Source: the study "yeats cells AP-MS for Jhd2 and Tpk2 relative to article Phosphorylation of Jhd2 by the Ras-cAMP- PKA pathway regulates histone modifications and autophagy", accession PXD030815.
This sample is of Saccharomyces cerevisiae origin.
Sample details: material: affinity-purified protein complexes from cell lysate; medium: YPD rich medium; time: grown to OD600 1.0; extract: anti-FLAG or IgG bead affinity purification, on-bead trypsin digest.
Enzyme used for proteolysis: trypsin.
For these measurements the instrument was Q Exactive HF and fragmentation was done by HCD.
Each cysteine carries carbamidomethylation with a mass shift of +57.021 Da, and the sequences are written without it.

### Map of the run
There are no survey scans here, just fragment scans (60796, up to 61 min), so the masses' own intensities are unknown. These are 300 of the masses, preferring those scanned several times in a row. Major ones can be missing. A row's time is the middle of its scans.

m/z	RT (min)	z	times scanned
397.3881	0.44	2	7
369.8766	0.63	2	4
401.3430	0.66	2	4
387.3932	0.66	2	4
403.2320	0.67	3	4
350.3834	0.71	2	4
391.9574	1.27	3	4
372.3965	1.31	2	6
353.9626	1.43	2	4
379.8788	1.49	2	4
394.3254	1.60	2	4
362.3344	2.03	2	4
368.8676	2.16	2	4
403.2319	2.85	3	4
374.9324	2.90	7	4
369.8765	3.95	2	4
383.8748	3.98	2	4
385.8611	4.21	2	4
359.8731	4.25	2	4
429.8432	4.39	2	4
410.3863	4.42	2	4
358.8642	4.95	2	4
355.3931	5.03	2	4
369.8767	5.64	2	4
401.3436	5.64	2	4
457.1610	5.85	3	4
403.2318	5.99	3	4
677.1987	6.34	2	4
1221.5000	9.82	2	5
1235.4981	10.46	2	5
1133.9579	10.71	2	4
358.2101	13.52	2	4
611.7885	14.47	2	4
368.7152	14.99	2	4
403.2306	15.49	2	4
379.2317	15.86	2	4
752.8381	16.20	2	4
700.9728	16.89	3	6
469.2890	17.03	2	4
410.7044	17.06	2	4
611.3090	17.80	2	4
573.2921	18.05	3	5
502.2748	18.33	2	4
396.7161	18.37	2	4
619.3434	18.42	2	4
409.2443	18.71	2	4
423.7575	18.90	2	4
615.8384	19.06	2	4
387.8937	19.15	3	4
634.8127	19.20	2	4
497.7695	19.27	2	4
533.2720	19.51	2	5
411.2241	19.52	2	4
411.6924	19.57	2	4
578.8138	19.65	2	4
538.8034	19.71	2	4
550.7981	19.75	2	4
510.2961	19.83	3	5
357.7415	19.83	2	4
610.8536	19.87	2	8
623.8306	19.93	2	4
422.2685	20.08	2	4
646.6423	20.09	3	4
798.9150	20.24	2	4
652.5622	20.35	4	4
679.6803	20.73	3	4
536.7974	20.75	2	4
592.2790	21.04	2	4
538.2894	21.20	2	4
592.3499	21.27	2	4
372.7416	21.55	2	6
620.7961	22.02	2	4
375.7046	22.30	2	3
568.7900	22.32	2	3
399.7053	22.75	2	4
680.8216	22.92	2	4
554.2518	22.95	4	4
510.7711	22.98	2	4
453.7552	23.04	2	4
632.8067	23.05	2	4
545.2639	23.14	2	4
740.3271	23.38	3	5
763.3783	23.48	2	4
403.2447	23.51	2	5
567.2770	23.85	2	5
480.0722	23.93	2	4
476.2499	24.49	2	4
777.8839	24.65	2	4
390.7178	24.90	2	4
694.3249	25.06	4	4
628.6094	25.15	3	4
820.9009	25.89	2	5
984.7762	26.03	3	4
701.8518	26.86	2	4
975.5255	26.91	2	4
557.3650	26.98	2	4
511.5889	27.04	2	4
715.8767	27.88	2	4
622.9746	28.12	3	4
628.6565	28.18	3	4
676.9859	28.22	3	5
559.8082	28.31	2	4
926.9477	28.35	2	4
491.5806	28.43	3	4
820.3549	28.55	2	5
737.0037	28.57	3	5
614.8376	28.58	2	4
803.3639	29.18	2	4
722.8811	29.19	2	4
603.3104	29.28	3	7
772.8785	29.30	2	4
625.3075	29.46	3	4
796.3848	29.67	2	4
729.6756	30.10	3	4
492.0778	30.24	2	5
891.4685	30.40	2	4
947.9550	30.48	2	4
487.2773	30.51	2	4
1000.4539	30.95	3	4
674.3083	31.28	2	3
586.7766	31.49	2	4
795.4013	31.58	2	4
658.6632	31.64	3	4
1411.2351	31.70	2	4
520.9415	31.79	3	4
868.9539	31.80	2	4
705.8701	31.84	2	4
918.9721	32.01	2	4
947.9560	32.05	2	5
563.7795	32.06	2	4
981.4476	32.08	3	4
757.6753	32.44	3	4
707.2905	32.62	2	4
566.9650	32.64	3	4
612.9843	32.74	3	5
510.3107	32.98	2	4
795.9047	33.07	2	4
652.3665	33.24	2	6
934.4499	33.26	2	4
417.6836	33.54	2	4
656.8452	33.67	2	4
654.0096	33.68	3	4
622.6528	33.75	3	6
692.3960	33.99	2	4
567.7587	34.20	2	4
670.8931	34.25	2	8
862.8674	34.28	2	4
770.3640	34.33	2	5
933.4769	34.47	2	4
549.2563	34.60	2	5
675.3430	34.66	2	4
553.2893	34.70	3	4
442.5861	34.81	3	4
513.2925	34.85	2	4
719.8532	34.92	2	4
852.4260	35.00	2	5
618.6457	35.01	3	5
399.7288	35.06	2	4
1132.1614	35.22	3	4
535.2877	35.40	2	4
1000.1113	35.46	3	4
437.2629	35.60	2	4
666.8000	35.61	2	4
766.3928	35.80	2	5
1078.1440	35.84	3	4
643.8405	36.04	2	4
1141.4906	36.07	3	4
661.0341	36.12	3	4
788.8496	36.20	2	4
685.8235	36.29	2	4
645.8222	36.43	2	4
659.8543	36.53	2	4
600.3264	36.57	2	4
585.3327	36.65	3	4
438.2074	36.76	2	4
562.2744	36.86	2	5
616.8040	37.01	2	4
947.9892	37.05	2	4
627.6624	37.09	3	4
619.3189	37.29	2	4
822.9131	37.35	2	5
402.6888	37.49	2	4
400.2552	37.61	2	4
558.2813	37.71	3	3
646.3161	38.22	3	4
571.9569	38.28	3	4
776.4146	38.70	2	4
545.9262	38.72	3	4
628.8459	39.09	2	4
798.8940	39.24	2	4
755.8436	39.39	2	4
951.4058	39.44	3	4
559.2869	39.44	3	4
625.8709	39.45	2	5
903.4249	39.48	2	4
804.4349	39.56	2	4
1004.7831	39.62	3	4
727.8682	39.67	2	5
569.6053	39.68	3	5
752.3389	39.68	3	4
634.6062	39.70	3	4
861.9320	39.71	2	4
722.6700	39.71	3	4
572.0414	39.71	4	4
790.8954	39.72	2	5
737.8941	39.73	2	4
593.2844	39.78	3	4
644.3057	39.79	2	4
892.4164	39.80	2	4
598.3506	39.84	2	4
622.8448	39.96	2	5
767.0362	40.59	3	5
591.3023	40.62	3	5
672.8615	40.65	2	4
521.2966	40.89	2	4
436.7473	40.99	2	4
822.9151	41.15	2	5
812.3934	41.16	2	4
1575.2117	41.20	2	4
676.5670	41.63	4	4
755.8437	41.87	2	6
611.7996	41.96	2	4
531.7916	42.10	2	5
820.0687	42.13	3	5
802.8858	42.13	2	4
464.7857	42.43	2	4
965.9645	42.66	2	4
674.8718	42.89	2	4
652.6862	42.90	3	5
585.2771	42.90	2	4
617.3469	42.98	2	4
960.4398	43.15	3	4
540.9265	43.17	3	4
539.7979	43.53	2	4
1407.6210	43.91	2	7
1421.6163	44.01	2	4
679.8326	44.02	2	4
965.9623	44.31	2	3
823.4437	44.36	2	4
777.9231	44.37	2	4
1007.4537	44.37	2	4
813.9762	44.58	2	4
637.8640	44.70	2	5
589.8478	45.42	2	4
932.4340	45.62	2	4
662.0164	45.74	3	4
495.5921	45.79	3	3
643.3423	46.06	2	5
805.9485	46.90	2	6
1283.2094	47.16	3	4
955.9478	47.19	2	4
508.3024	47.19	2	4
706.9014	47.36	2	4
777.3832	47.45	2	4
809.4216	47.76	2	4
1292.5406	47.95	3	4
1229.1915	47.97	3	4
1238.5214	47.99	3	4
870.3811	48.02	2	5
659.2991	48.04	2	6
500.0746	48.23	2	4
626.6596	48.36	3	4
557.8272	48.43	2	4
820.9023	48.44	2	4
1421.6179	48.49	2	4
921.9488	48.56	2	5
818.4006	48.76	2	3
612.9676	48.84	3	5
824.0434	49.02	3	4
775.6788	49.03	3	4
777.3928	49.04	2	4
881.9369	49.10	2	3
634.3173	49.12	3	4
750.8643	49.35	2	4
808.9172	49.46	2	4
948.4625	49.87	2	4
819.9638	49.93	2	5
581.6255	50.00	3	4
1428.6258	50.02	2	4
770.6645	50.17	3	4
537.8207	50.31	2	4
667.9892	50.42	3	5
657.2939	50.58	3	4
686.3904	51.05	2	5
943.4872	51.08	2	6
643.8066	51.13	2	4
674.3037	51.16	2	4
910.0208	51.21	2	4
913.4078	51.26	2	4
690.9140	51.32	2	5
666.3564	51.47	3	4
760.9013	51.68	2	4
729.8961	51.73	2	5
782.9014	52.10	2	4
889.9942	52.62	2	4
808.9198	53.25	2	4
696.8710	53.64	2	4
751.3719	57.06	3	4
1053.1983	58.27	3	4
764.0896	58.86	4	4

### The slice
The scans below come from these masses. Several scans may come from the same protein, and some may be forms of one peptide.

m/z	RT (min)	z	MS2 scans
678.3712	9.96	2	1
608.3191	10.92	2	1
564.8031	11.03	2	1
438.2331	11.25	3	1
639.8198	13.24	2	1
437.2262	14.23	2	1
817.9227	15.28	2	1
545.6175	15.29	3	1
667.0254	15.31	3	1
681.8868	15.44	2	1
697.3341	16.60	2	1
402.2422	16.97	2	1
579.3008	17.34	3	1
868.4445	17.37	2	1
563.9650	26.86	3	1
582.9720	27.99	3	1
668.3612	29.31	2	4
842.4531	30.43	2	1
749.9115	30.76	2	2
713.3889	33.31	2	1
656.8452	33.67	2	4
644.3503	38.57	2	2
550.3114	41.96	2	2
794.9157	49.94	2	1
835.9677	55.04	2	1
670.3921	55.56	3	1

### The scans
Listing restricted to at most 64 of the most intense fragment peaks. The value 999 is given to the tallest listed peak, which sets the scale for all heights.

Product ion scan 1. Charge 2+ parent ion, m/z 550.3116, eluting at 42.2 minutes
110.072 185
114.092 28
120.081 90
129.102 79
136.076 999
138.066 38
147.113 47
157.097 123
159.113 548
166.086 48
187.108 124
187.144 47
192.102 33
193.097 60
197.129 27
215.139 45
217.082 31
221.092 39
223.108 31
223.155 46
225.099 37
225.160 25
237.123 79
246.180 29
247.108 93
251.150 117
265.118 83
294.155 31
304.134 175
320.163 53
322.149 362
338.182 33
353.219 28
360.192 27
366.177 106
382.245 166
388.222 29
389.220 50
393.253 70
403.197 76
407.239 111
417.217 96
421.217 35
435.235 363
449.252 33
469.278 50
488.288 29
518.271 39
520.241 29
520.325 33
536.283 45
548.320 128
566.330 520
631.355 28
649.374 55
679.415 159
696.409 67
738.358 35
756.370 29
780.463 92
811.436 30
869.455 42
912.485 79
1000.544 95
Putative peptide: VGYTLPSHII
Posterior probability: 0.99
Source protein: Large ribosomal subunit protein uL4A (RPL4A, P10664) (or a close relative)
Interpreted peaks:
110.072 → immonium H
114.092 → y1-H2O
129.102 → a2
136.076 → immonium Y
157.097 → b2
187.144 → int TL-CO
193.097 → int GY-CO
197.129 → int TL-H2O
215.139 → int TL
221.092 → int GY
223.155 → int HI-CO
225.099 → int SH
237.123 → int YT-CO
247.108 → int YT-H2O
251.150 → int HI
265.118 → int YT
320.163 → b3
322.149 → int PSH
338.182 → int SHI
382.245 → y3
403.197 → b4-H2O
435.235 → int LPSH
469.278 → y4
548.320 → y5-H2O
566.330 → y5
679.415 → y6
780.463 → y7
1000.544 → y9

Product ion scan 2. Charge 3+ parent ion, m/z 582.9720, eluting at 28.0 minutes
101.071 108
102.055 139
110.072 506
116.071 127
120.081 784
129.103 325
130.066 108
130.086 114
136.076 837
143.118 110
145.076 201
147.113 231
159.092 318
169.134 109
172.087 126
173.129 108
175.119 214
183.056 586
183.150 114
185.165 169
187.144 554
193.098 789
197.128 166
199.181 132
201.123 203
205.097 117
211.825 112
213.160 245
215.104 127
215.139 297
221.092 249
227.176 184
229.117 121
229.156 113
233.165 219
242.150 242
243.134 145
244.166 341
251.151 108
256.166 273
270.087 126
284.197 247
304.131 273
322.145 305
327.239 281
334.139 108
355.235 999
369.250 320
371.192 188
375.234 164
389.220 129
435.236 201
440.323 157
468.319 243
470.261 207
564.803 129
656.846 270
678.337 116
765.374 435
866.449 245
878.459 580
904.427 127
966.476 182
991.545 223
Putative peptide: GYTLPSHIISTSDVTR
Posterior probability: 0.99
Source protein: Large ribosomal subunit protein uL4A (RPL4A, P10664) (or a close relative)
Interpreted peaks:
110.072 → immonium H
136.076 → immonium Y
175.119 → y1
193.098 → a2
221.092 → b2
304.131 → b3-H2O
322.145 → b3
375.234 → y3
435.236 → b8++
564.803 → y10++
656.846 → y12++
678.337 → y6
765.374 → y7
878.459 → y8
991.545 → y9

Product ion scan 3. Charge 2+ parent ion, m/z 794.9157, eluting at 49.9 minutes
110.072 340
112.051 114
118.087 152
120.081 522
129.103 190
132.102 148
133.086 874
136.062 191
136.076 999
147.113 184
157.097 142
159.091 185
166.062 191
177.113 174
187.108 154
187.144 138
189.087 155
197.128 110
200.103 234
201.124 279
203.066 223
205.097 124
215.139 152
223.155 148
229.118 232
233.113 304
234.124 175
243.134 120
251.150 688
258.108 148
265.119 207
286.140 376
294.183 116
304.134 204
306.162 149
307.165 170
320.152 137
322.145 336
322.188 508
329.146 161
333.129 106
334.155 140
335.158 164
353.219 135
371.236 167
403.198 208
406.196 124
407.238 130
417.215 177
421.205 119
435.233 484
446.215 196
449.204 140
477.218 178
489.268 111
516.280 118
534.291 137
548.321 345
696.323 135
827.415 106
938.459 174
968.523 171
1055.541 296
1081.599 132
Putative peptide: VGYTLPSHIISTSDV
Posterior probability: 0.99
Source protein: Large ribosomal subunit protein uL4A (RPL4A, P10664) (or a close relative)
Interpreted peaks:
110.072 → immonium H
118.087 → y1
129.103 → a2
136.076 → immonium Y
157.097 → b2
233.113 → y2
403.198 → b4-H2O
421.205 → b4
435.233 → int LPSH
516.280 → b5-H2O
534.291 → b5
548.321 → int PSHII
968.523 → b9
1055.541 → y10
1081.599 → b10

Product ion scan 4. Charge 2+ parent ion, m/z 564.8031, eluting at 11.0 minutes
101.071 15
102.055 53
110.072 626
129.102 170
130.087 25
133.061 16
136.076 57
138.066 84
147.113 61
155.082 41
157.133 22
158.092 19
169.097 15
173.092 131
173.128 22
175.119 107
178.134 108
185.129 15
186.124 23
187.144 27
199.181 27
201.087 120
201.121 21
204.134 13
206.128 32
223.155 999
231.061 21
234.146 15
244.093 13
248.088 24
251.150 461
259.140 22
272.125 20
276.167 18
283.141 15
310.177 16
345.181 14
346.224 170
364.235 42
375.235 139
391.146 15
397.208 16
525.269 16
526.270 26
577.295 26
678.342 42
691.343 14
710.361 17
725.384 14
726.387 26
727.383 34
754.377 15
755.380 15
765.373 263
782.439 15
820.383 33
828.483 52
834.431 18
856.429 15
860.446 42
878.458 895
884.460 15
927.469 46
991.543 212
Relative to scan 2, this peptide measures about 618.30 Da lighter. Shared peaks include scan 2's y1, y3, y6, y7, y8 and y9.
Putative peptide: HIISTSDVTR
Posterior probability: 0.99
Source protein: Large ribosomal subunit protein uL4A (RPL4A, P10664) (or a close relative)
Interpreted peaks:
110.072 → immonium H
158.092 → y1-NH3
175.119 → y1
223.155 → a2
251.150 → b2
259.140 → y2-NH3
276.167 → y2
346.224 → b3-H2O
364.235 → b3
375.235 → y3
391.146 → int STSD
577.295 → y5
678.342 → y6
754.377 → b7
765.373 → y7
860.446 → y8-H2O
878.458 → y8
991.543 → y9

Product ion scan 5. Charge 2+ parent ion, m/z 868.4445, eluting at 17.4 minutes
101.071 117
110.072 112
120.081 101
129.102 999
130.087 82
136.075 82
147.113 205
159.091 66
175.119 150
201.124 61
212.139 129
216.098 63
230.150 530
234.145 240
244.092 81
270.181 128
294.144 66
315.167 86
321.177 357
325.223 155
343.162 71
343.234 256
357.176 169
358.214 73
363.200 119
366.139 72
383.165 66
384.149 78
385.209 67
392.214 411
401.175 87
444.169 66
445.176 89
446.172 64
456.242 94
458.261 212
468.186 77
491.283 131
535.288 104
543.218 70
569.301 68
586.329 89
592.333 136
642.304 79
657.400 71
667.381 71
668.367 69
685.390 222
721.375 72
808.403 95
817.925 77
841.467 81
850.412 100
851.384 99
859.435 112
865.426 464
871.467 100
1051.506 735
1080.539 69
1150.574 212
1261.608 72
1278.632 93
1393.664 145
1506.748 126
Putative peptide: TKLDQVWGSETVASSK
Posterior probability: 0.99
Source protein: Large ribosomal subunit protein uL4A (RPL4A, P10664) (or a close relative)
Interpreted peaks:
101.071 → immonium Q
129.102 → y1-H2O
130.087 → y1-NH3
147.113 → y1
159.091 → immonium W
201.124 → int TV
212.139 → b2-H2O
216.098 → int DQ-CO
230.150 → b2
234.145 → y2
244.092 → int DQ
321.177 → y3
325.223 → b3-H2O
343.162 → int DQV
343.234 → b3
357.176 → int LDQ
392.214 → y4
456.242 → int LDQV
458.261 → b4
491.283 → y5
592.333 → y6
667.381 → b6-H2O
668.367 → b6-NH3
685.390 → b6
721.375 → y7
808.403 → y8
817.925 → y15++
859.435 → p-H2O++
865.426 → y9
871.467 → b7
1051.506 → y10
1150.574 → y11
1261.608 → y12-NH3
1278.632 → y12
1393.664 → y13
1506.748 → y14

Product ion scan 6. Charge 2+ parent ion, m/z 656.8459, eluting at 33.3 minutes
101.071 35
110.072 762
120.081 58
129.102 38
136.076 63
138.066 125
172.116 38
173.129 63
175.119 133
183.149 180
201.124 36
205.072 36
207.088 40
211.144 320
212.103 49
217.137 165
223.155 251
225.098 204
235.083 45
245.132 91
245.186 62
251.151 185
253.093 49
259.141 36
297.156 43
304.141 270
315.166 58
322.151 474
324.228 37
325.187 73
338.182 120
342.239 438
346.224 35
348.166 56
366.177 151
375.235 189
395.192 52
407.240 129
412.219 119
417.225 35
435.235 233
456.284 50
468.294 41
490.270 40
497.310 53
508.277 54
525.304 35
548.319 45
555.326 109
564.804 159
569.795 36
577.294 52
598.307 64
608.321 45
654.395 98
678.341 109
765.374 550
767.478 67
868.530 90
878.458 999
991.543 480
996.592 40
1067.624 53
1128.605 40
Against scan 4, the neutral mass is about 184.09 Da heavier. Recurring here: scan 4's y1, y3, y5, y6, y7, y8 and y9. Shifted by that mass: scan 4's b2 to 435.235 (b4 here), b3 to 548.319 (b5 here).
Putative peptide: PSHIISTSDVTR
Posterior probability: 0.99
Source protein: Large ribosomal subunit protein uL4A (RPL4A, P10664) (or a close relative)
Interpreted peaks:
110.072 → immonium H
173.129 → int IS-CO
175.119 → y1
201.124 → int IS
207.088 → int SH-H2O
223.155 → int HI-CO
225.098 → int SH
251.151 → int HI
259.141 → y2-NH3
304.141 → b3-H2O
322.151 → b3
338.182 → int SHI
375.235 → y3
407.240 → a4
412.219 → b8++
417.225 → b4-H2O
435.235 → b4
548.319 → b5
564.804 → y10++
569.795 → b11++
577.294 → y5
608.321 → y11++
678.341 → y6
765.374 → y7
878.458 → y8
991.543 → y9
1128.605 → y10

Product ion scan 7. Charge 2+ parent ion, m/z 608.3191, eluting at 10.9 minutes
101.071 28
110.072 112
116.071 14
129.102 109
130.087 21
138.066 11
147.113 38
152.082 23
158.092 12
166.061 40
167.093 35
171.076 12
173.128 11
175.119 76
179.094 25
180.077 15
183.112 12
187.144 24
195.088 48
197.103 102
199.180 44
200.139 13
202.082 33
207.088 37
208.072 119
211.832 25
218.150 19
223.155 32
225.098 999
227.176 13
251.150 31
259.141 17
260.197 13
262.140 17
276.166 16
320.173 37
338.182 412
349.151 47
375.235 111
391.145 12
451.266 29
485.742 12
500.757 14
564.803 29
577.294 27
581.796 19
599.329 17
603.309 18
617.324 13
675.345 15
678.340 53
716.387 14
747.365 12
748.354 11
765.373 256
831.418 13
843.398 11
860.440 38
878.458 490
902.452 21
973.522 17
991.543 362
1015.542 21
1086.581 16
Against scan 4, the neutral mass is about 87.03 Da heavier. Recurring here: that scan's y1, y2, y3, y5, y6, y7, y8 and y9. Moved by the same mass: scan 4's b2 to 338.182 (b3 here), b3 to 451.266 (b4 here).
Putative peptide: SHIISTSDVTR
Posterior probability: 0.99
Source protein: Large ribosomal subunit protein uL4A (RPL4A, P10664) (or a close relative)
Interpreted peaks:
110.072 → immonium H
158.092 → y1-NH3
175.119 → y1
197.103 → a2
199.180 → int II-CO
207.088 → b2-H2O
223.155 → int HI-CO
225.098 → b2
227.176 → int II
251.150 → int HI
259.141 → y2-NH3
276.166 → y2
320.173 → b6++
338.182 → b3
375.235 → y3
391.145 → int STSD
451.266 → b4
564.803 → y10++
577.294 → y5
678.340 → y6
747.365 → y7-H2O
765.373 → y7
860.440 → y8-H2O
878.458 → y8
991.543 → y9

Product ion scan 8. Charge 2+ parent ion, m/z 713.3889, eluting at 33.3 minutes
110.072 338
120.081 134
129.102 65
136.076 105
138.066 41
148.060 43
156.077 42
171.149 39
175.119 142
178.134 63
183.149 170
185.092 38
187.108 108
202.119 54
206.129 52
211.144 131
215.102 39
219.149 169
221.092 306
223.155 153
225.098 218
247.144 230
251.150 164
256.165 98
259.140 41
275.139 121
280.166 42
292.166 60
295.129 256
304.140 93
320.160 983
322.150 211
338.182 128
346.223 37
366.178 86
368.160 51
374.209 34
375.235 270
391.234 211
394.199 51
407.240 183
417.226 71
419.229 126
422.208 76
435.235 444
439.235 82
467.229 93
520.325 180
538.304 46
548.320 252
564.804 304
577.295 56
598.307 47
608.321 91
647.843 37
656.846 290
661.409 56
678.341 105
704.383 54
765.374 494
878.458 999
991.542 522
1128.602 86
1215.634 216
Against scan 6, the neutral mass is about 113.09 Da heavier. Recurring here: that scan's y5, y6, y7, y8, y9, y10, y10++ and y11++. Shifted by that mass: that scan's b3 to 435.235 (b4 here), b4 to 548.320 (b5 here), b5 to 661.409 (b6 here).
Putative peptide: LPSHIISTSDVTR
Posterior probability: 0.99
Source protein: Large ribosomal subunit protein uL4A (RPL4A, P10664) (or a close relative)
Interpreted peaks:
110.072 → immonium H
175.119 → y1
183.149 → a2
185.092 → int PS
187.108 → int DV-CO
211.144 → b2
215.102 → int DV
223.155 → int HI-CO
225.098 → int SH
251.150 → int HI
259.140 → y2-NH3
280.166 → b3-H2O
304.140 → int PSH-H2O
322.150 → int PSH
338.182 → int SHI
375.235 → y3
407.240 → a4
417.226 → b4-H2O
435.235 → b4
520.325 → a5
548.320 → b5
564.804 → y10++
577.295 → y5
608.321 → y11++
647.843 → y12-H2O++
656.846 → y12++
661.409 → b6
678.341 → y6
704.383 → p-H2O++
765.374 → y7
878.458 → y8
991.542 → y9
1128.602 → y10
1215.634 → y11

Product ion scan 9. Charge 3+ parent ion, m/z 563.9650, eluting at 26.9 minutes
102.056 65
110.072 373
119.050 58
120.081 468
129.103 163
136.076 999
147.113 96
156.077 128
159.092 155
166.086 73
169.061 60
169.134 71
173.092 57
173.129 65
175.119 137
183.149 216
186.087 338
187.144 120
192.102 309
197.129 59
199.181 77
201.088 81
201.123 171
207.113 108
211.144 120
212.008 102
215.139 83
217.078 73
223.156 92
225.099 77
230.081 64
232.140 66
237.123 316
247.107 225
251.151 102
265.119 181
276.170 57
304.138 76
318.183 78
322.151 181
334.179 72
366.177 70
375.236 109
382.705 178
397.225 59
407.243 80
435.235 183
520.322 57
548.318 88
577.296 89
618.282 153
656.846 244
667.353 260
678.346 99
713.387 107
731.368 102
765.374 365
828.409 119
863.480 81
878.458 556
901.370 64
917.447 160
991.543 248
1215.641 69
Against scan 2, this peptide measures about 57.02 Da lighter. Recurring here: that scan's y1, y3, y6, y7, y8, y9 and y12++. Moved by the same mass: that scan's b3 to 265.119 (b2 here).
Putative peptide: YTLPSHIISTSDVTR
Posterior probability: 0.99
Source protein: Large ribosomal subunit protein uL4A (RPL4A, P10664) (or a close relative)
Interpreted peaks:
110.072 → immonium H
136.076 → immonium Y
173.129 → int IS-CO
175.119 → y1
183.149 → int LP-CO
187.144 → int TL-CO
197.129 → int TL-H2O
201.123 → int IS
211.144 → int LP
215.139 → int TL
223.156 → int HI-CO
225.099 → int SH
237.123 → a2
247.107 → b2-H2O
251.151 → int HI
265.119 → b2
276.170 → y2
304.138 → int PSH-H2O
322.151 → int PSH
375.236 → y3
435.235 → int LPSH
548.318 → int PSHII
577.296 → y5
656.846 → y12++
678.346 → y6
713.387 → y13++
765.374 → y7
878.458 → y8
991.543 → y9
1215.641 → y11

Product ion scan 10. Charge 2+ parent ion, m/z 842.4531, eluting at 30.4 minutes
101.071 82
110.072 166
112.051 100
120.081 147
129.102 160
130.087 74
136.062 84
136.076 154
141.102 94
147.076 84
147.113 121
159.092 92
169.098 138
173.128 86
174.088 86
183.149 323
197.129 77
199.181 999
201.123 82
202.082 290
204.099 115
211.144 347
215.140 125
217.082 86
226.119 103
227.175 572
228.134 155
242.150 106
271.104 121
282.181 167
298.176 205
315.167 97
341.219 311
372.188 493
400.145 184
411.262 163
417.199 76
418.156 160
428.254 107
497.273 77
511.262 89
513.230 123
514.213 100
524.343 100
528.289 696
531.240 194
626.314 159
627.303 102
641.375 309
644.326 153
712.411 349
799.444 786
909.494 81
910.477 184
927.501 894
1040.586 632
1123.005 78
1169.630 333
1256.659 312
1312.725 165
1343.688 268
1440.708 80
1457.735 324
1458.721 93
Putative peptide: IINSSEIQSAIRPAGQ
Posterior probability: 0.99
Source protein: Large ribosomal subunit protein uL4A (RPL4A, P10664) (or a close relative)
Interpreted peaks:
101.071 → immonium Q
141.102 → int PA-CO
147.076 → y1
169.098 → int PA
174.088 → int NS-CO
199.181 → a2
202.082 → int NS
204.099 → y2
217.082 → int SE
226.119 → int PAG
227.175 → b2
228.134 → int IN
242.150 → int IQ
315.167 → int INS
341.219 → b3
372.188 → y4
417.199 → int SSEI
418.156 → int NSSE
428.254 → b4
497.273 → b5-H2O
511.262 → y5-NH3
528.289 → y5
626.314 → b6-H2O
627.303 → b6-NH3
641.375 → y6
644.326 → b6
712.411 → y7
799.444 → y8
909.494 → y9-H2O
910.477 → y9-NH3
927.501 → y9
1040.586 → y10
1169.630 → y11
1256.659 → y12
1312.725 → b12
1343.688 → y13
1440.708 → y14-NH3
1457.735 → y14

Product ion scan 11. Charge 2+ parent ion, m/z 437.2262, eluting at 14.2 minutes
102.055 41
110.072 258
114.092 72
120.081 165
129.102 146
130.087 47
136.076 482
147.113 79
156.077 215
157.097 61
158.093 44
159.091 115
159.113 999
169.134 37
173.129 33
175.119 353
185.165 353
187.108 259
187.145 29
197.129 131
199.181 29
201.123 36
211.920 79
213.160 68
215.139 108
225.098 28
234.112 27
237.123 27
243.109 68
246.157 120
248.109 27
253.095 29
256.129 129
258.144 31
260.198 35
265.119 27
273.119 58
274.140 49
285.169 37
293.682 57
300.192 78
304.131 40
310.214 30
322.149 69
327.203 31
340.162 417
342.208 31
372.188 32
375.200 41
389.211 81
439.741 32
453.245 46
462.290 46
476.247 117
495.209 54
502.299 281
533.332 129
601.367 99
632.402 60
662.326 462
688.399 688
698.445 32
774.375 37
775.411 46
Relative to scan 1, this peptide measures about 226.17 Da lighter. Recurring here: scan 1's b2. Shifted by that mass: scan 1's y3 to 156.077 (y1 here), y4 to 243.109 (y2 here), y5 to 340.162 (y3 here), y6 to 453.245 (y4 here), y9 to 774.375 (y7 here).
Putative peptide: VGYTLPSH
Posterior probability: 0.90
Source protein: Large ribosomal subunit protein uL4A (RPL4A, P10664) (or a close relative)
Interpreted peaks:
110.072 → immonium H
129.102 → a2
136.076 → immonium Y
156.077 → y1
157.097 → b2
225.098 → y2-H2O
243.109 → y2
322.149 → y3-H2O
340.162 → y3
453.245 → y4
774.375 → y7

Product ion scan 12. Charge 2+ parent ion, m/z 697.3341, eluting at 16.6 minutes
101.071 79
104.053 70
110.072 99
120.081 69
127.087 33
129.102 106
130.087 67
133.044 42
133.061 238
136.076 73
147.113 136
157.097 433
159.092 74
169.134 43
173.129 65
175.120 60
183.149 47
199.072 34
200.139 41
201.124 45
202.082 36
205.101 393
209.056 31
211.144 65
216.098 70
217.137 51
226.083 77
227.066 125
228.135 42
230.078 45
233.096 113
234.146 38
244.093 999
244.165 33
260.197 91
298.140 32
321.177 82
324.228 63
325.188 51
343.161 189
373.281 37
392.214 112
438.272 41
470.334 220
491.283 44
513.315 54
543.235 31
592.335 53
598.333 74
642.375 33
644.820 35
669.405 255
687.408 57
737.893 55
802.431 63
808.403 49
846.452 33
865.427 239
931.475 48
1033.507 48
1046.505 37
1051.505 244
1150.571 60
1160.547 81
Compared with scan 5, this peptide measures about 342.22 Da lighter. The peaks in common include scan 5's y3, y4, y5, y6, y8, y9, y10 and y11. Moved by the same mass: that scan's b6 to 343.161 (b3 here).
Putative peptide: DQVWGSETVASSK
Posterior probability: 0.99
Source protein: Large ribosomal subunit protein uL4A (RPL4A, P10664) (or a close relative)
Interpreted peaks:
101.071 → immonium Q
129.102 → y1-H2O
130.087 → y1-NH3
147.113 → y1
159.092 → immonium W
173.129 → int TV-CO
200.139 → int QV-CO
201.124 → int TV
216.098 → a2
226.083 → b2-H2O
227.066 → b2-NH3
228.135 → int QV
234.146 → y2
244.093 → b2
321.177 → y3
343.161 → b3
392.214 → y4
491.283 → y5
592.335 → y6
808.403 → y8
865.427 → y9
1051.505 → y10
1150.571 → y11

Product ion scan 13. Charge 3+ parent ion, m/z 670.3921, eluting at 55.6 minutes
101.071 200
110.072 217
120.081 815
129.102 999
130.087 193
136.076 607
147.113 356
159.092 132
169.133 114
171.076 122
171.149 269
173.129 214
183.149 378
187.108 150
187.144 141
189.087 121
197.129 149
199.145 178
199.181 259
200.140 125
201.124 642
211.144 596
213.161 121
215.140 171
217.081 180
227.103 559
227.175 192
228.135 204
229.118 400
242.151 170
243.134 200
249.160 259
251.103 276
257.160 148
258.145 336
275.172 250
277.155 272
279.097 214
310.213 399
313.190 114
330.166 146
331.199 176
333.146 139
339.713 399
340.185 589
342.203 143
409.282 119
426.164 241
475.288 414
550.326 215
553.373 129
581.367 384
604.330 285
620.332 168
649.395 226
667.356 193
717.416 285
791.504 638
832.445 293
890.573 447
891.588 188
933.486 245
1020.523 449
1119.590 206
Putative peptide: KIPEIPLVVSTDLESIQK
Posterior probability: 0.99
Source protein: Large ribosomal subunit protein uL4A (RPL4A, P10664) (or a close relative)
Interpreted peaks:
101.071 → immonium Q
129.102 → y1-H2O
130.087 → y1-NH3
147.113 → y1
257.160 → y2-H2O
258.145 → y2-NH3
275.172 → y2
310.213 → int PLV
330.166 → int TDL
331.199 → b6-NH3++
339.713 → b6++
340.185 → int IPE
409.282 → int PLVV
475.288 → y4
550.326 → int PEIPL
553.373 → a5
581.367 → b5
604.330 → y5
649.395 → int PEIPLV
717.416 → y6
791.504 → b7
832.445 → y7
890.573 → b8
933.486 → y8
1020.523 → y9
1119.590 → y10

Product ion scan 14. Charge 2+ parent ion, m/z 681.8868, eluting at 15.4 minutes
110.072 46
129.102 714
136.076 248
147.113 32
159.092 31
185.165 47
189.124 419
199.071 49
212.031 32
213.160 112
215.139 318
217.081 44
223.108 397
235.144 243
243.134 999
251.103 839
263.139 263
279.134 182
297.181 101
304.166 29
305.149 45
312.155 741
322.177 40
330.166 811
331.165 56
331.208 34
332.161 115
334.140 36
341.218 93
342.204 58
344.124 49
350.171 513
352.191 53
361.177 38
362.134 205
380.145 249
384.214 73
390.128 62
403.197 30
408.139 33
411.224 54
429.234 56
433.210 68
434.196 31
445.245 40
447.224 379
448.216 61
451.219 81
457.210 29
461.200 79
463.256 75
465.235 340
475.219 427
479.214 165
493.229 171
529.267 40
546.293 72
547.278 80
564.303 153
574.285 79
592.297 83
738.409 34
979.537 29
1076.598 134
Putative peptide: GTKPAAVFTETLK
Posterior probability: 0.30
Source protein: Large ribosomal subunit protein uL4A (RPL4A, P10664), if the peptide is right
Interpreted peaks:
129.102 → y1-H2O
147.113 → y1
738.409 → y6
979.537 → y9
1076.598 → y10

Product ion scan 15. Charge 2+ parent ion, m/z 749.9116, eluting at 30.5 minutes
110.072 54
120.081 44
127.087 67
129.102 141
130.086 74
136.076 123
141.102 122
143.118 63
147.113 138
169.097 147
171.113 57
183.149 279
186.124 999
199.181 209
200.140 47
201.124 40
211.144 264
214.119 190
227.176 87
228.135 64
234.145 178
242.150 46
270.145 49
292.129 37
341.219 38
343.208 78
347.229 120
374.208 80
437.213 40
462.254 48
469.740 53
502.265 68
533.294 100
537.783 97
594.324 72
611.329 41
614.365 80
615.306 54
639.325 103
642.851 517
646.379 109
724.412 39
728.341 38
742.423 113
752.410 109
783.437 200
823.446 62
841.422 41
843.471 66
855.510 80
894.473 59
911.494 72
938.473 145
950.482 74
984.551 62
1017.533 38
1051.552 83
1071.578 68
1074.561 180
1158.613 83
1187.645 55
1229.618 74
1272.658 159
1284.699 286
Against scan 10, this peptide measures about 185.08 Da lighter. Recurring here: scan 10's b2 and b3. Shifted by that mass: scan 10's y5 to 343.208 (y3 here), y8 to 614.365 (y6 here), y9 to 742.423 (y7 here), y10 to 855.510 (y8 here), y11 to 984.551 (y9 here).
Putative peptide: IINSSEIQSAIRPA
Posterior probability: 0.90
Source protein: Large ribosomal subunit protein uL4A (RPL4A, P10664) (or a close relative)
Interpreted peaks:
169.097 → y2-H2O
199.181 → a2
227.176 → b2
341.219 → b3
343.208 → y3
614.365 → y6
724.412 → y7-H2O
742.423 → y7
855.510 → y8
984.551 → y9
1071.578 → y10
1158.613 → y11
1272.658 → y12

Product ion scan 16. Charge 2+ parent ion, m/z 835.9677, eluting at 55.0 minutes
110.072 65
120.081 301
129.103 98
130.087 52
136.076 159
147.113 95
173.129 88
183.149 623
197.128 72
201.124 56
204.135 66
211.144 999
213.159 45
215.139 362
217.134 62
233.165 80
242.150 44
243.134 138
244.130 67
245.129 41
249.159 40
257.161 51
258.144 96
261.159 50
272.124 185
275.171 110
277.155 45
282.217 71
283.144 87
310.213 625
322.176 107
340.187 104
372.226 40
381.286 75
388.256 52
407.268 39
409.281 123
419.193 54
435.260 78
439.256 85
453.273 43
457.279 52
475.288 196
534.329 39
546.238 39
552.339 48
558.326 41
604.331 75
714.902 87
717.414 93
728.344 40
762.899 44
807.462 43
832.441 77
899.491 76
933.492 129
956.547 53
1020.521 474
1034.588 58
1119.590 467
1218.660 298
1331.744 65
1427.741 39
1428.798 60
Against scan 13, the neutral mass is about 338.23 Da lighter. The peaks in common include that scan's y2, y4, y5, y6, y7, y8, y9 and y10. Moved by the same mass: scan 13's b5 to 243.134 (b2 here), b7 to 453.273 (b4 here), b8 to 552.339 (b5 here).
Putative peptide: EIPLVVSTDLESIQK
Posterior probability: 0.99
Source protein: Large ribosomal subunit protein uL4A (RPL4A, P10664) (or a close relative)
Interpreted peaks:
129.103 → y1-H2O
130.087 → y1-NH3
147.113 → y1
173.129 → int SI-CO
183.149 → int IP-CO
201.124 → int SI
211.144 → int IP
213.159 → int LV
215.139 → a2
242.150 → int IQ
243.134 → b2
257.161 → y2-H2O
258.144 → y2-NH3
275.171 → y2
310.213 → int PLV
322.176 → b3-H2O
340.187 → b3
388.256 → y3
409.281 → int PLVV
435.260 → b4-H2O
453.273 → b4
457.279 → y4-H2O
475.288 → y4
534.329 → b5-H2O
552.339 → b5
604.331 → y5
714.902 → y13++
717.414 → y6
832.441 → y7
933.492 → y8
1020.521 → y9
1119.590 → y10
1218.660 → y11
1331.744 → y12
1428.798 → y13

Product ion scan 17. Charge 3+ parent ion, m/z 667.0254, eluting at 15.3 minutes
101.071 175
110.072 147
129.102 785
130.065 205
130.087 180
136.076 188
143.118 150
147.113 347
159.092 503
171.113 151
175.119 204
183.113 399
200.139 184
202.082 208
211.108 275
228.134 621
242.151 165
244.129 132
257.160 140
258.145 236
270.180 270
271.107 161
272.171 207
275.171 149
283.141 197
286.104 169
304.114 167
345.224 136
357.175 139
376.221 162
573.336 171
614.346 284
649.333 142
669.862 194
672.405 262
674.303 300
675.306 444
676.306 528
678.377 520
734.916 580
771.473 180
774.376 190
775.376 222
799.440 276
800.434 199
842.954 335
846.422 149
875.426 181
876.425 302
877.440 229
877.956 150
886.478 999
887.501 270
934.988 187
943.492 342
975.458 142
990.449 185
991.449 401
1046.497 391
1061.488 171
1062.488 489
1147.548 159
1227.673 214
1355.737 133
Putative peptide: INSSEIQSAIRPAGQATQK
Posterior probability: 0.99
Source protein: Large ribosomal subunit protein uL4A (RPL4A, P10664) (or a close relative)
Interpreted peaks:
101.071 → immonium Q
129.102 → y1-H2O
130.087 → y1-NH3
147.113 → y1
200.139 → a2
211.108 → b2-NH3
228.134 → b2
257.160 → y2-H2O
258.145 → y2-NH3
275.171 → y2
286.104 → int SSE-H2O
304.114 → int SSE
376.221 → y3
614.346 → y12++
669.862 → y13-NH3++
678.377 → y13++
734.916 → y14++
799.440 → y15++
800.434 → y8
842.954 → y16++
877.956 → y17-NH3++
886.478 → y17++
934.988 → y18-NH3++
943.492 → y18++
1227.673 → y12
1355.737 → y13

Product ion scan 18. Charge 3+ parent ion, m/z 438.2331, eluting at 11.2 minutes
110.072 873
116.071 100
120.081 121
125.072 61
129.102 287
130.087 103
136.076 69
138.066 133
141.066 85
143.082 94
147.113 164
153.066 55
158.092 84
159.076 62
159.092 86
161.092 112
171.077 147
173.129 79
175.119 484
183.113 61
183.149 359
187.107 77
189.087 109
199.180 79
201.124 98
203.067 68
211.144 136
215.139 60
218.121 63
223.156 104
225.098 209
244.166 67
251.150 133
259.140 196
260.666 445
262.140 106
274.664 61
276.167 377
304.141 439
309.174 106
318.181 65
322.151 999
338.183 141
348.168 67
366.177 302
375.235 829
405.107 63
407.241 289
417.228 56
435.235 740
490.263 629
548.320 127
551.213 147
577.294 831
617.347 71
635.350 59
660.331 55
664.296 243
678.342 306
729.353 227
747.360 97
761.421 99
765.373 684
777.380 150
Same neutral mass as scan 6, at another charge, but 22 min earlier. Recurring here: that scan's b3, b4, b5, y1, y3, y5, y6 and y7.
Putative peptide: PSHIISTSDVTR
Posterior probability: 0.99
Source protein: Large ribosomal subunit protein uL4A (RPL4A, P10664) (or a close relative)
Interpreted peaks:
110.072 → immonium H
158.092 → y1-NH3
161.092 → int ST-CO
171.077 → int ST-H2O
173.129 → int IS-CO
175.119 → y1
183.113 → int IS-H2O
189.087 → int ST
201.124 → int IS
203.067 → int SD
218.121 → b4++
223.156 → int HI-CO
225.098 → int SH
251.150 → int HI
259.140 → y2-NH3
274.664 → b5++
276.167 → y2
304.141 → b3-H2O
309.174 → b6-H2O++
318.181 → b6++
322.151 → b3
338.183 → int SHI
375.235 → y3
407.241 → a4
417.228 → b4-H2O
435.235 → b4
490.263 → y4
548.320 → b5
577.294 → y5
617.347 → b6-H2O
635.350 → b6
660.331 → y6-H2O
678.342 → y6
747.360 → y7-H2O
765.373 → y7

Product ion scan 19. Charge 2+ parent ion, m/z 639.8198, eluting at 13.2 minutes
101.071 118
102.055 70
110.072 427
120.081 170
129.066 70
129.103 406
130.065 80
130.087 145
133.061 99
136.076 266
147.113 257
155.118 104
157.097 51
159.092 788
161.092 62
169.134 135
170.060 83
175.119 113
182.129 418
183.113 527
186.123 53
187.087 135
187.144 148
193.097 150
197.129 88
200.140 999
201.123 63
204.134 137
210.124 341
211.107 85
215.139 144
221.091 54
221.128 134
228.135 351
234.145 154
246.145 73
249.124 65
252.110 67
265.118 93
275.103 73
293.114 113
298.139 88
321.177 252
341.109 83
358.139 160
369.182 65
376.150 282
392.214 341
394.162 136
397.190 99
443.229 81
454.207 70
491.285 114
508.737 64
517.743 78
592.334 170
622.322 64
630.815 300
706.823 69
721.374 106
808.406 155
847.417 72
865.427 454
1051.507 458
Compared with scan 12, the neutral mass is about 115.03 Da lighter. The peaks in common include that scan's y2, y3, y4, y5, y6, y8, y9 and y10. Moved by the same mass: scan 12's b3 to 228.135 (b2 here).
Putative peptide: QVWGSETVASSK
Posterior probability: 0.99
Source protein: Large ribosomal subunit protein uL4A (RPL4A, P10664) (or a close relative)
Interpreted peaks:
101.071 → a1
102.055 → immonium E
129.103 → y1-H2O
130.087 → y1-NH3
147.113 → y1
159.092 → immonium W
183.113 → int TV-H2O
200.140 → a2
201.123 → int TV
210.124 → b2-H2O
211.107 → b2-NH3
228.135 → b2
234.145 → y2
321.177 → y3
392.214 → y4
397.190 → b3-NH3
454.207 → b4-NH3
491.285 → y5
517.743 → y10-NH3++
592.334 → y6
630.815 → p-H2O++
721.374 → y7
808.406 → y8
847.417 → y9-H2O
865.427 → y9
1051.507 → y10

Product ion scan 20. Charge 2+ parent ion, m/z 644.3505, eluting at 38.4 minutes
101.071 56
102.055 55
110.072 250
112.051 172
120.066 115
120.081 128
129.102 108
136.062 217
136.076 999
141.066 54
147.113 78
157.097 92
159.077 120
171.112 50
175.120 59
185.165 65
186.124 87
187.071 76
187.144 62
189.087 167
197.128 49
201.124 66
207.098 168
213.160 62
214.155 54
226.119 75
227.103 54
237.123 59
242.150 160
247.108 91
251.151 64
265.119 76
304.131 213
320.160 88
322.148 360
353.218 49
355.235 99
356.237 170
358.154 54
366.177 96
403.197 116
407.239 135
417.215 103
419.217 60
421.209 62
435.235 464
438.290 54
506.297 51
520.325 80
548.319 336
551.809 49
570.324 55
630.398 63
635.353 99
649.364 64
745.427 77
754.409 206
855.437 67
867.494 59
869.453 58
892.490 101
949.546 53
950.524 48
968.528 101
Compared with scan 1, this peptide measures about 188.08 Da heavier. Shared peaks include that scan's b2 and b3. Shifted by that mass: scan 1's y3 to 570.324 (y5 here), y5 to 754.409 (y7 here), y6 to 867.494 (y8 here).
Putative peptide: VGYTLPSHIIST
Posterior probability: 0.99
Source protein: Large ribosomal subunit protein uL4A (RPL4A, P10664) (or a close relative)
Interpreted peaks:
102.055 → y1-H2O
110.072 → immonium H
120.066 → y1
129.102 → a2
136.076 → immonium Y
157.097 → b2
189.087 → y2-H2O
207.098 → y2
320.160 → b3
322.148 → int PSH
403.197 → b4-H2O
419.217 → b8-H2O++
421.209 → b4
435.235 → int LPSH
548.319 → int PSHII
570.324 → y5
635.353 → int PSHIIS
754.409 → y7
855.437 → b8
867.494 → y8
968.528 → b9

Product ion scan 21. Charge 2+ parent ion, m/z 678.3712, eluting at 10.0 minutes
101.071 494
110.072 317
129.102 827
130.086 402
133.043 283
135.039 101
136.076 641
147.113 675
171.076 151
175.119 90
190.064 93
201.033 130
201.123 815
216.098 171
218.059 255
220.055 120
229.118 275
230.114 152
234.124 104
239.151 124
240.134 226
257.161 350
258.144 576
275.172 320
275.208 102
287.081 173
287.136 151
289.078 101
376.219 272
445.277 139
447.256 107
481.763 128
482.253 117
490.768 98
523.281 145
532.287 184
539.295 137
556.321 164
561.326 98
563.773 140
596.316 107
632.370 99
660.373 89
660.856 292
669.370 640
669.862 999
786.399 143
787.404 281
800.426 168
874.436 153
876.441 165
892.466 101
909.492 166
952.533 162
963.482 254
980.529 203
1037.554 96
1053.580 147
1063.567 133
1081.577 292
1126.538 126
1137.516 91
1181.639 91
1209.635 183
Relative to scan 17, this peptide measures about 643.33 Da lighter. Shared peaks include scan 17's y1, y2, y3 and y8.
Putative peptide: QSAIRPAGQATQK
Posterior probability: 0.99
Source protein: Large ribosomal subunit protein uL4A (RPL4A, P10664) (or a close relative)
Interpreted peaks:
101.071 → a1
129.102 → y1-H2O
130.086 → y1-NH3
147.113 → y1
216.098 → b2
230.114 → int TQ
257.161 → y2-H2O
258.144 → y2-NH3
275.172 → y2
287.136 → b3
376.219 → y3
447.256 → y4
481.763 → b10-H2O++
482.253 → b10-NH3++
490.768 → b10++
532.287 → b11-H2O++
539.295 → b5-NH3
556.321 → b5
596.316 → b12-H2O++
669.370 → p-H2O++
669.862 → p-NH3++
800.426 → y8
892.466 → b9-NH3
909.492 → b9
952.533 → a10
980.529 → b10
1053.580 → a11
1063.567 → b11-H2O
1081.577 → b11
1181.639 → a12
1209.635 → b12

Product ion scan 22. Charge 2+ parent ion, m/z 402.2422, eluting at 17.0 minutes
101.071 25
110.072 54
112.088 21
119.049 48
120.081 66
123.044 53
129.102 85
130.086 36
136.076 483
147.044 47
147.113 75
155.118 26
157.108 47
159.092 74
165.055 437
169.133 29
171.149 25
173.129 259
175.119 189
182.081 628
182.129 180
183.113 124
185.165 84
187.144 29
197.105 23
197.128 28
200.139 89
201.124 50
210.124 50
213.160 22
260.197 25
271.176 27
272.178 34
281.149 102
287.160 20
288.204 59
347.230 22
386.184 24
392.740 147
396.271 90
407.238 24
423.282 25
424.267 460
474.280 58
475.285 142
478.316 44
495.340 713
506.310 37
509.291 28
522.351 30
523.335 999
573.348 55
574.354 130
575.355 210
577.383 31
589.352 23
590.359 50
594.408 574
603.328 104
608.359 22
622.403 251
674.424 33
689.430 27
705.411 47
Putative peptide: RGPLVVY
Posterior probability: 0.90
Source protein: Large ribosomal subunit protein uL4A (RPL4A, P10664) (or a close relative)
Interpreted peaks:
112.088 → immonium R-NH3
136.076 → immonium Y
182.081 → y1
197.105 → b2-NH3
281.149 → y2
396.271 → a4
407.238 → b4-NH3
424.267 → b4
495.340 → a5
506.310 → b5-NH3
523.335 → b5
590.359 → y5
594.408 → a6
622.403 → b6

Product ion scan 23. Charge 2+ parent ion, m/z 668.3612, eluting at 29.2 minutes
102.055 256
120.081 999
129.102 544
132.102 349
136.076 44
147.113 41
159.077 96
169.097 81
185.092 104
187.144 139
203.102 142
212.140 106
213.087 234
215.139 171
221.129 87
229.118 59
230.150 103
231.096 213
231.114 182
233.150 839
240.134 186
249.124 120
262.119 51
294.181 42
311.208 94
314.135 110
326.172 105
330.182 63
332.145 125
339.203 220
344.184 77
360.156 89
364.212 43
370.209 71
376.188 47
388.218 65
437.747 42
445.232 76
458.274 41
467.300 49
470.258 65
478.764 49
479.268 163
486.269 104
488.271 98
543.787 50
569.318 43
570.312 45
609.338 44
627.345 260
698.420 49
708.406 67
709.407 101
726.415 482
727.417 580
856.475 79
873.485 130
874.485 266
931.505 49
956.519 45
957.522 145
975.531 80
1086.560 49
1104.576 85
Putative peptide: TGTKPAAVFTETL
Posterior probability: 0.99
Source protein: Large ribosomal subunit protein uL4A (RPL4A, P10664)
Interpreted peaks:
102.055 → immonium E
120.081 → immonium F
132.102 → y1
159.077 → b2
169.097 → int PA
203.102 → int TE-CO
212.140 → int TK-H2O
213.087 → int TE-H2O
215.139 → y2-H2O
221.129 → int FT-CO
230.150 → int TK
231.096 → int TE
231.114 → int FT-H2O
233.150 → y2
240.134 → int PAA
249.124 → int FT
314.135 → int TET-H2O
332.145 → int TET
339.203 → int PAAV
344.184 → y3-H2O
370.209 → b4-H2O
388.218 → b4
445.232 → y4-H2O
478.764 → b10-H2O++
486.269 → int PAAVF
609.338 → b7-H2O
627.345 → b7
698.420 → a8
708.406 → b8-H2O
726.415 → b8
873.485 → b9
956.519 → b10-H2O

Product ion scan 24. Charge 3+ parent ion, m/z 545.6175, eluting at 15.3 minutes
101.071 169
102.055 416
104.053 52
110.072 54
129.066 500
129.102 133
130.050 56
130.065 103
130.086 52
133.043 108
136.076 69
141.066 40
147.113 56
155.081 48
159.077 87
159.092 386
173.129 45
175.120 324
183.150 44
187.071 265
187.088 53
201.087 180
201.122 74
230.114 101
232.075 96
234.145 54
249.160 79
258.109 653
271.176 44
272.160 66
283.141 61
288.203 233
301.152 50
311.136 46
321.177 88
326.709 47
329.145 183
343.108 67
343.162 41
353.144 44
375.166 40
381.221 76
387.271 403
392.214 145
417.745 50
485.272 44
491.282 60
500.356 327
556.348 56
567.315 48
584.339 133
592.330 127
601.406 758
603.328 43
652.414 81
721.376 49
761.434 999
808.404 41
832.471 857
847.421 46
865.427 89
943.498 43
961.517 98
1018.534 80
Relative to scan 5, the neutral mass is about 101.04 Da lighter. Shared peaks include scan 5's y2, y3, y4, y5, y6, y7, y8 and y9. Shifted by that mass: that scan's b6 to 584.339 (b5 here).
Putative peptide: KLDQVWGSETVASSK
Posterior probability: 0.90
Source protein: Large ribosomal subunit protein uL4A (RPL4A, P10664) (or a close relative)
Interpreted peaks:
101.071 → immonium Q
102.055 → immonium E
129.102 → y1-H2O
130.086 → y1-NH3
147.113 → y1
159.092 → immonium W
234.145 → y2
321.177 → y3
392.214 → y4
485.272 → b4
491.282 → y5
556.348 → a5
567.315 → b5-NH3
584.339 → b5
592.330 → y6
721.376 → y7
808.404 → y8
847.421 → y9-H2O
865.427 → y9

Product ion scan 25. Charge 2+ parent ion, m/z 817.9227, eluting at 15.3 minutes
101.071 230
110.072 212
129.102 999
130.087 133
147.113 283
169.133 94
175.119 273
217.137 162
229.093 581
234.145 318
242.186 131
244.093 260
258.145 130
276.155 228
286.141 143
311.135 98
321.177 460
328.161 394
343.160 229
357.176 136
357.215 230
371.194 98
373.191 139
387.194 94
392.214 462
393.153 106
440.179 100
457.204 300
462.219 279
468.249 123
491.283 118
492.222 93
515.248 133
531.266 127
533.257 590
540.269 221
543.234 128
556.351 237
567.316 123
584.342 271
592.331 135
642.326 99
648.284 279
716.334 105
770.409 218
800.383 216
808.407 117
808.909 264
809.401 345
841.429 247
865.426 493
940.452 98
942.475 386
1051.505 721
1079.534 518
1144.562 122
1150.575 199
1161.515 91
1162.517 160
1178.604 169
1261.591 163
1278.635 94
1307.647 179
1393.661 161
The same neutral mass as scan 24, at another charge and at about the same time. Shared peaks include scan 24's y1, y2, y3, y4, y5, y6, y8 and y9.
Putative peptide: KLDQVWGSETVASSK
Posterior probability: 0.99
Source protein: Large ribosomal subunit protein uL4A (RPL4A, P10664) (or a close relative)
Interpreted peaks:
101.071 → immonium Q
129.102 → y1-H2O
130.087 → y1-NH3
147.113 → y1
234.145 → y2
242.186 → b2
258.145 → int VAS
321.177 → y3
343.160 → int DQV
357.176 → int LDQ
357.215 → b3
392.214 → y4
468.249 → b4-NH3
491.283 → y5
567.316 → b5-NH3
584.342 → b5
592.331 → y6
808.407 → y8
865.426 → y9
1051.505 → y10
1144.562 → b10
1150.575 → y11
1278.635 → y12
1393.661 → y13

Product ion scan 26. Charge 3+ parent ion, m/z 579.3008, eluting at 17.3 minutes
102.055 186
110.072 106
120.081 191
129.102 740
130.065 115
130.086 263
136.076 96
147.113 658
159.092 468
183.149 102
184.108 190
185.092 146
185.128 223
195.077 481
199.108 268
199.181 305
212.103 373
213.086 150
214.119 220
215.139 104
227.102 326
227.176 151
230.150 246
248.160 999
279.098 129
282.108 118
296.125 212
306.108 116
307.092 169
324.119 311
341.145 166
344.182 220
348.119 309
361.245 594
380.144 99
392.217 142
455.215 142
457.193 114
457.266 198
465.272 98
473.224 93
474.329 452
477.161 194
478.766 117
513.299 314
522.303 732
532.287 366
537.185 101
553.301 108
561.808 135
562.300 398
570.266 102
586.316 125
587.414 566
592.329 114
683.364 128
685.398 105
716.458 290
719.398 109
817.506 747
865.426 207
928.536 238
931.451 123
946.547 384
The same neutral mass as scan 5, in a different charge state and at about the same time. Shared peaks include scan 5's b2, y1, y4, y6 and y9.
Putative peptide: TKLDQVWGSETVASSK
Posterior probability: 0.90
Source protein: Large ribosomal subunit protein uL4A (RPL4A, P10664) (or a close relative)
Interpreted peaks:
102.055 → immonium E
129.102 → y1-H2O
130.086 → y1-NH3
147.113 → y1
159.092 → immonium W
230.150 → b2
392.217 → y4
586.316 → b5
592.329 → y6
865.426 → y9

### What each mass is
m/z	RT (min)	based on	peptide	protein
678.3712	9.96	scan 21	QSAIRPAGQATQK	RPL4A (or a close relative)
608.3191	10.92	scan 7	SHIISTSDVTR	RPL4A (or a close relative)
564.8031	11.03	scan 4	HIISTSDVTR	RPL4A (or a close relative)
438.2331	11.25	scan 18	PSHIISTSDVTR	RPL4A (or a close relative)
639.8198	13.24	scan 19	QVWGSETVASSK	RPL4A (or a close relative)
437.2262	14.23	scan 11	VGYTLPSH	RPL4A (or a close relative)
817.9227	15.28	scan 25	KLDQVWGSETVASSK	RPL4A (or a close relative)
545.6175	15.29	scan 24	KLDQVWGSETVASSK	RPL4A (or a close relative)
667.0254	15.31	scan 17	INSSEIQSAIRPAGQATQK	RPL4A (or a close relative)
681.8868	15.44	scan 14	GTKPAAVFTETLK (only a guess)	RPL4A, if the peptide is right
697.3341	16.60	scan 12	DQVWGSETVASSK	RPL4A (or a close relative)
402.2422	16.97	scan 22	RGPLVVY	RPL4A (or a close relative)
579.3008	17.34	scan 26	TKLDQVWGSETVASSK	RPL4A (or a close relative)
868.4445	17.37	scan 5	TKLDQVWGSETVASSK	RPL4A (or a close relative)
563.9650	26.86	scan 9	YTLPSHIISTSDVTR	RPL4A (or a close relative)
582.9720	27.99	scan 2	GYTLPSHIISTSDVTR	RPL4A (or a close relative)
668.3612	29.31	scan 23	TGTKPAAVFTETL	RPL4A
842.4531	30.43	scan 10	IINSSEIQSAIRPAGQ	RPL4A (or a close relative)
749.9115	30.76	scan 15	IINSSEIQSAIRPA	RPL4A (or a close relative)
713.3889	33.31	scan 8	LPSHIISTSDVTR	RPL4A (or a close relative)
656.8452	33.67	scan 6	PSHIISTSDVTR	RPL4A (or a close relative)
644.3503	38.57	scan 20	VGYTLPSHIIST	RPL4A (or a close relative)
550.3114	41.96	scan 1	VGYTLPSHII	RPL4A (or a close relative)
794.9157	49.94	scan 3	VGYTLPSHIISTSDV	RPL4A (or a close relative)
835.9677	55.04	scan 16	EIPLVVSTDLESIQK	RPL4A (or a close relative)
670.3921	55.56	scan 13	KIPEIPLVVSTDLESIQK	RPL4A (or a close relative)

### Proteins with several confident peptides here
- Scans 1, 2, 3, 4, 5, 6, 7, 8, 9, 10, 11, 12, 13, 15, 16, 17, 18, 19, 20, 21, 22, 23, 24, 25 and 26: 22 peptides of Large ribosomal subunit protein uL4A (RPL4A, P10664). These scans cover residues 144-161, 203-209, 256-308 and 347-359 of its 362 residues. 21 of the peptides could also come from a close relative. Scan 14 may belong here too.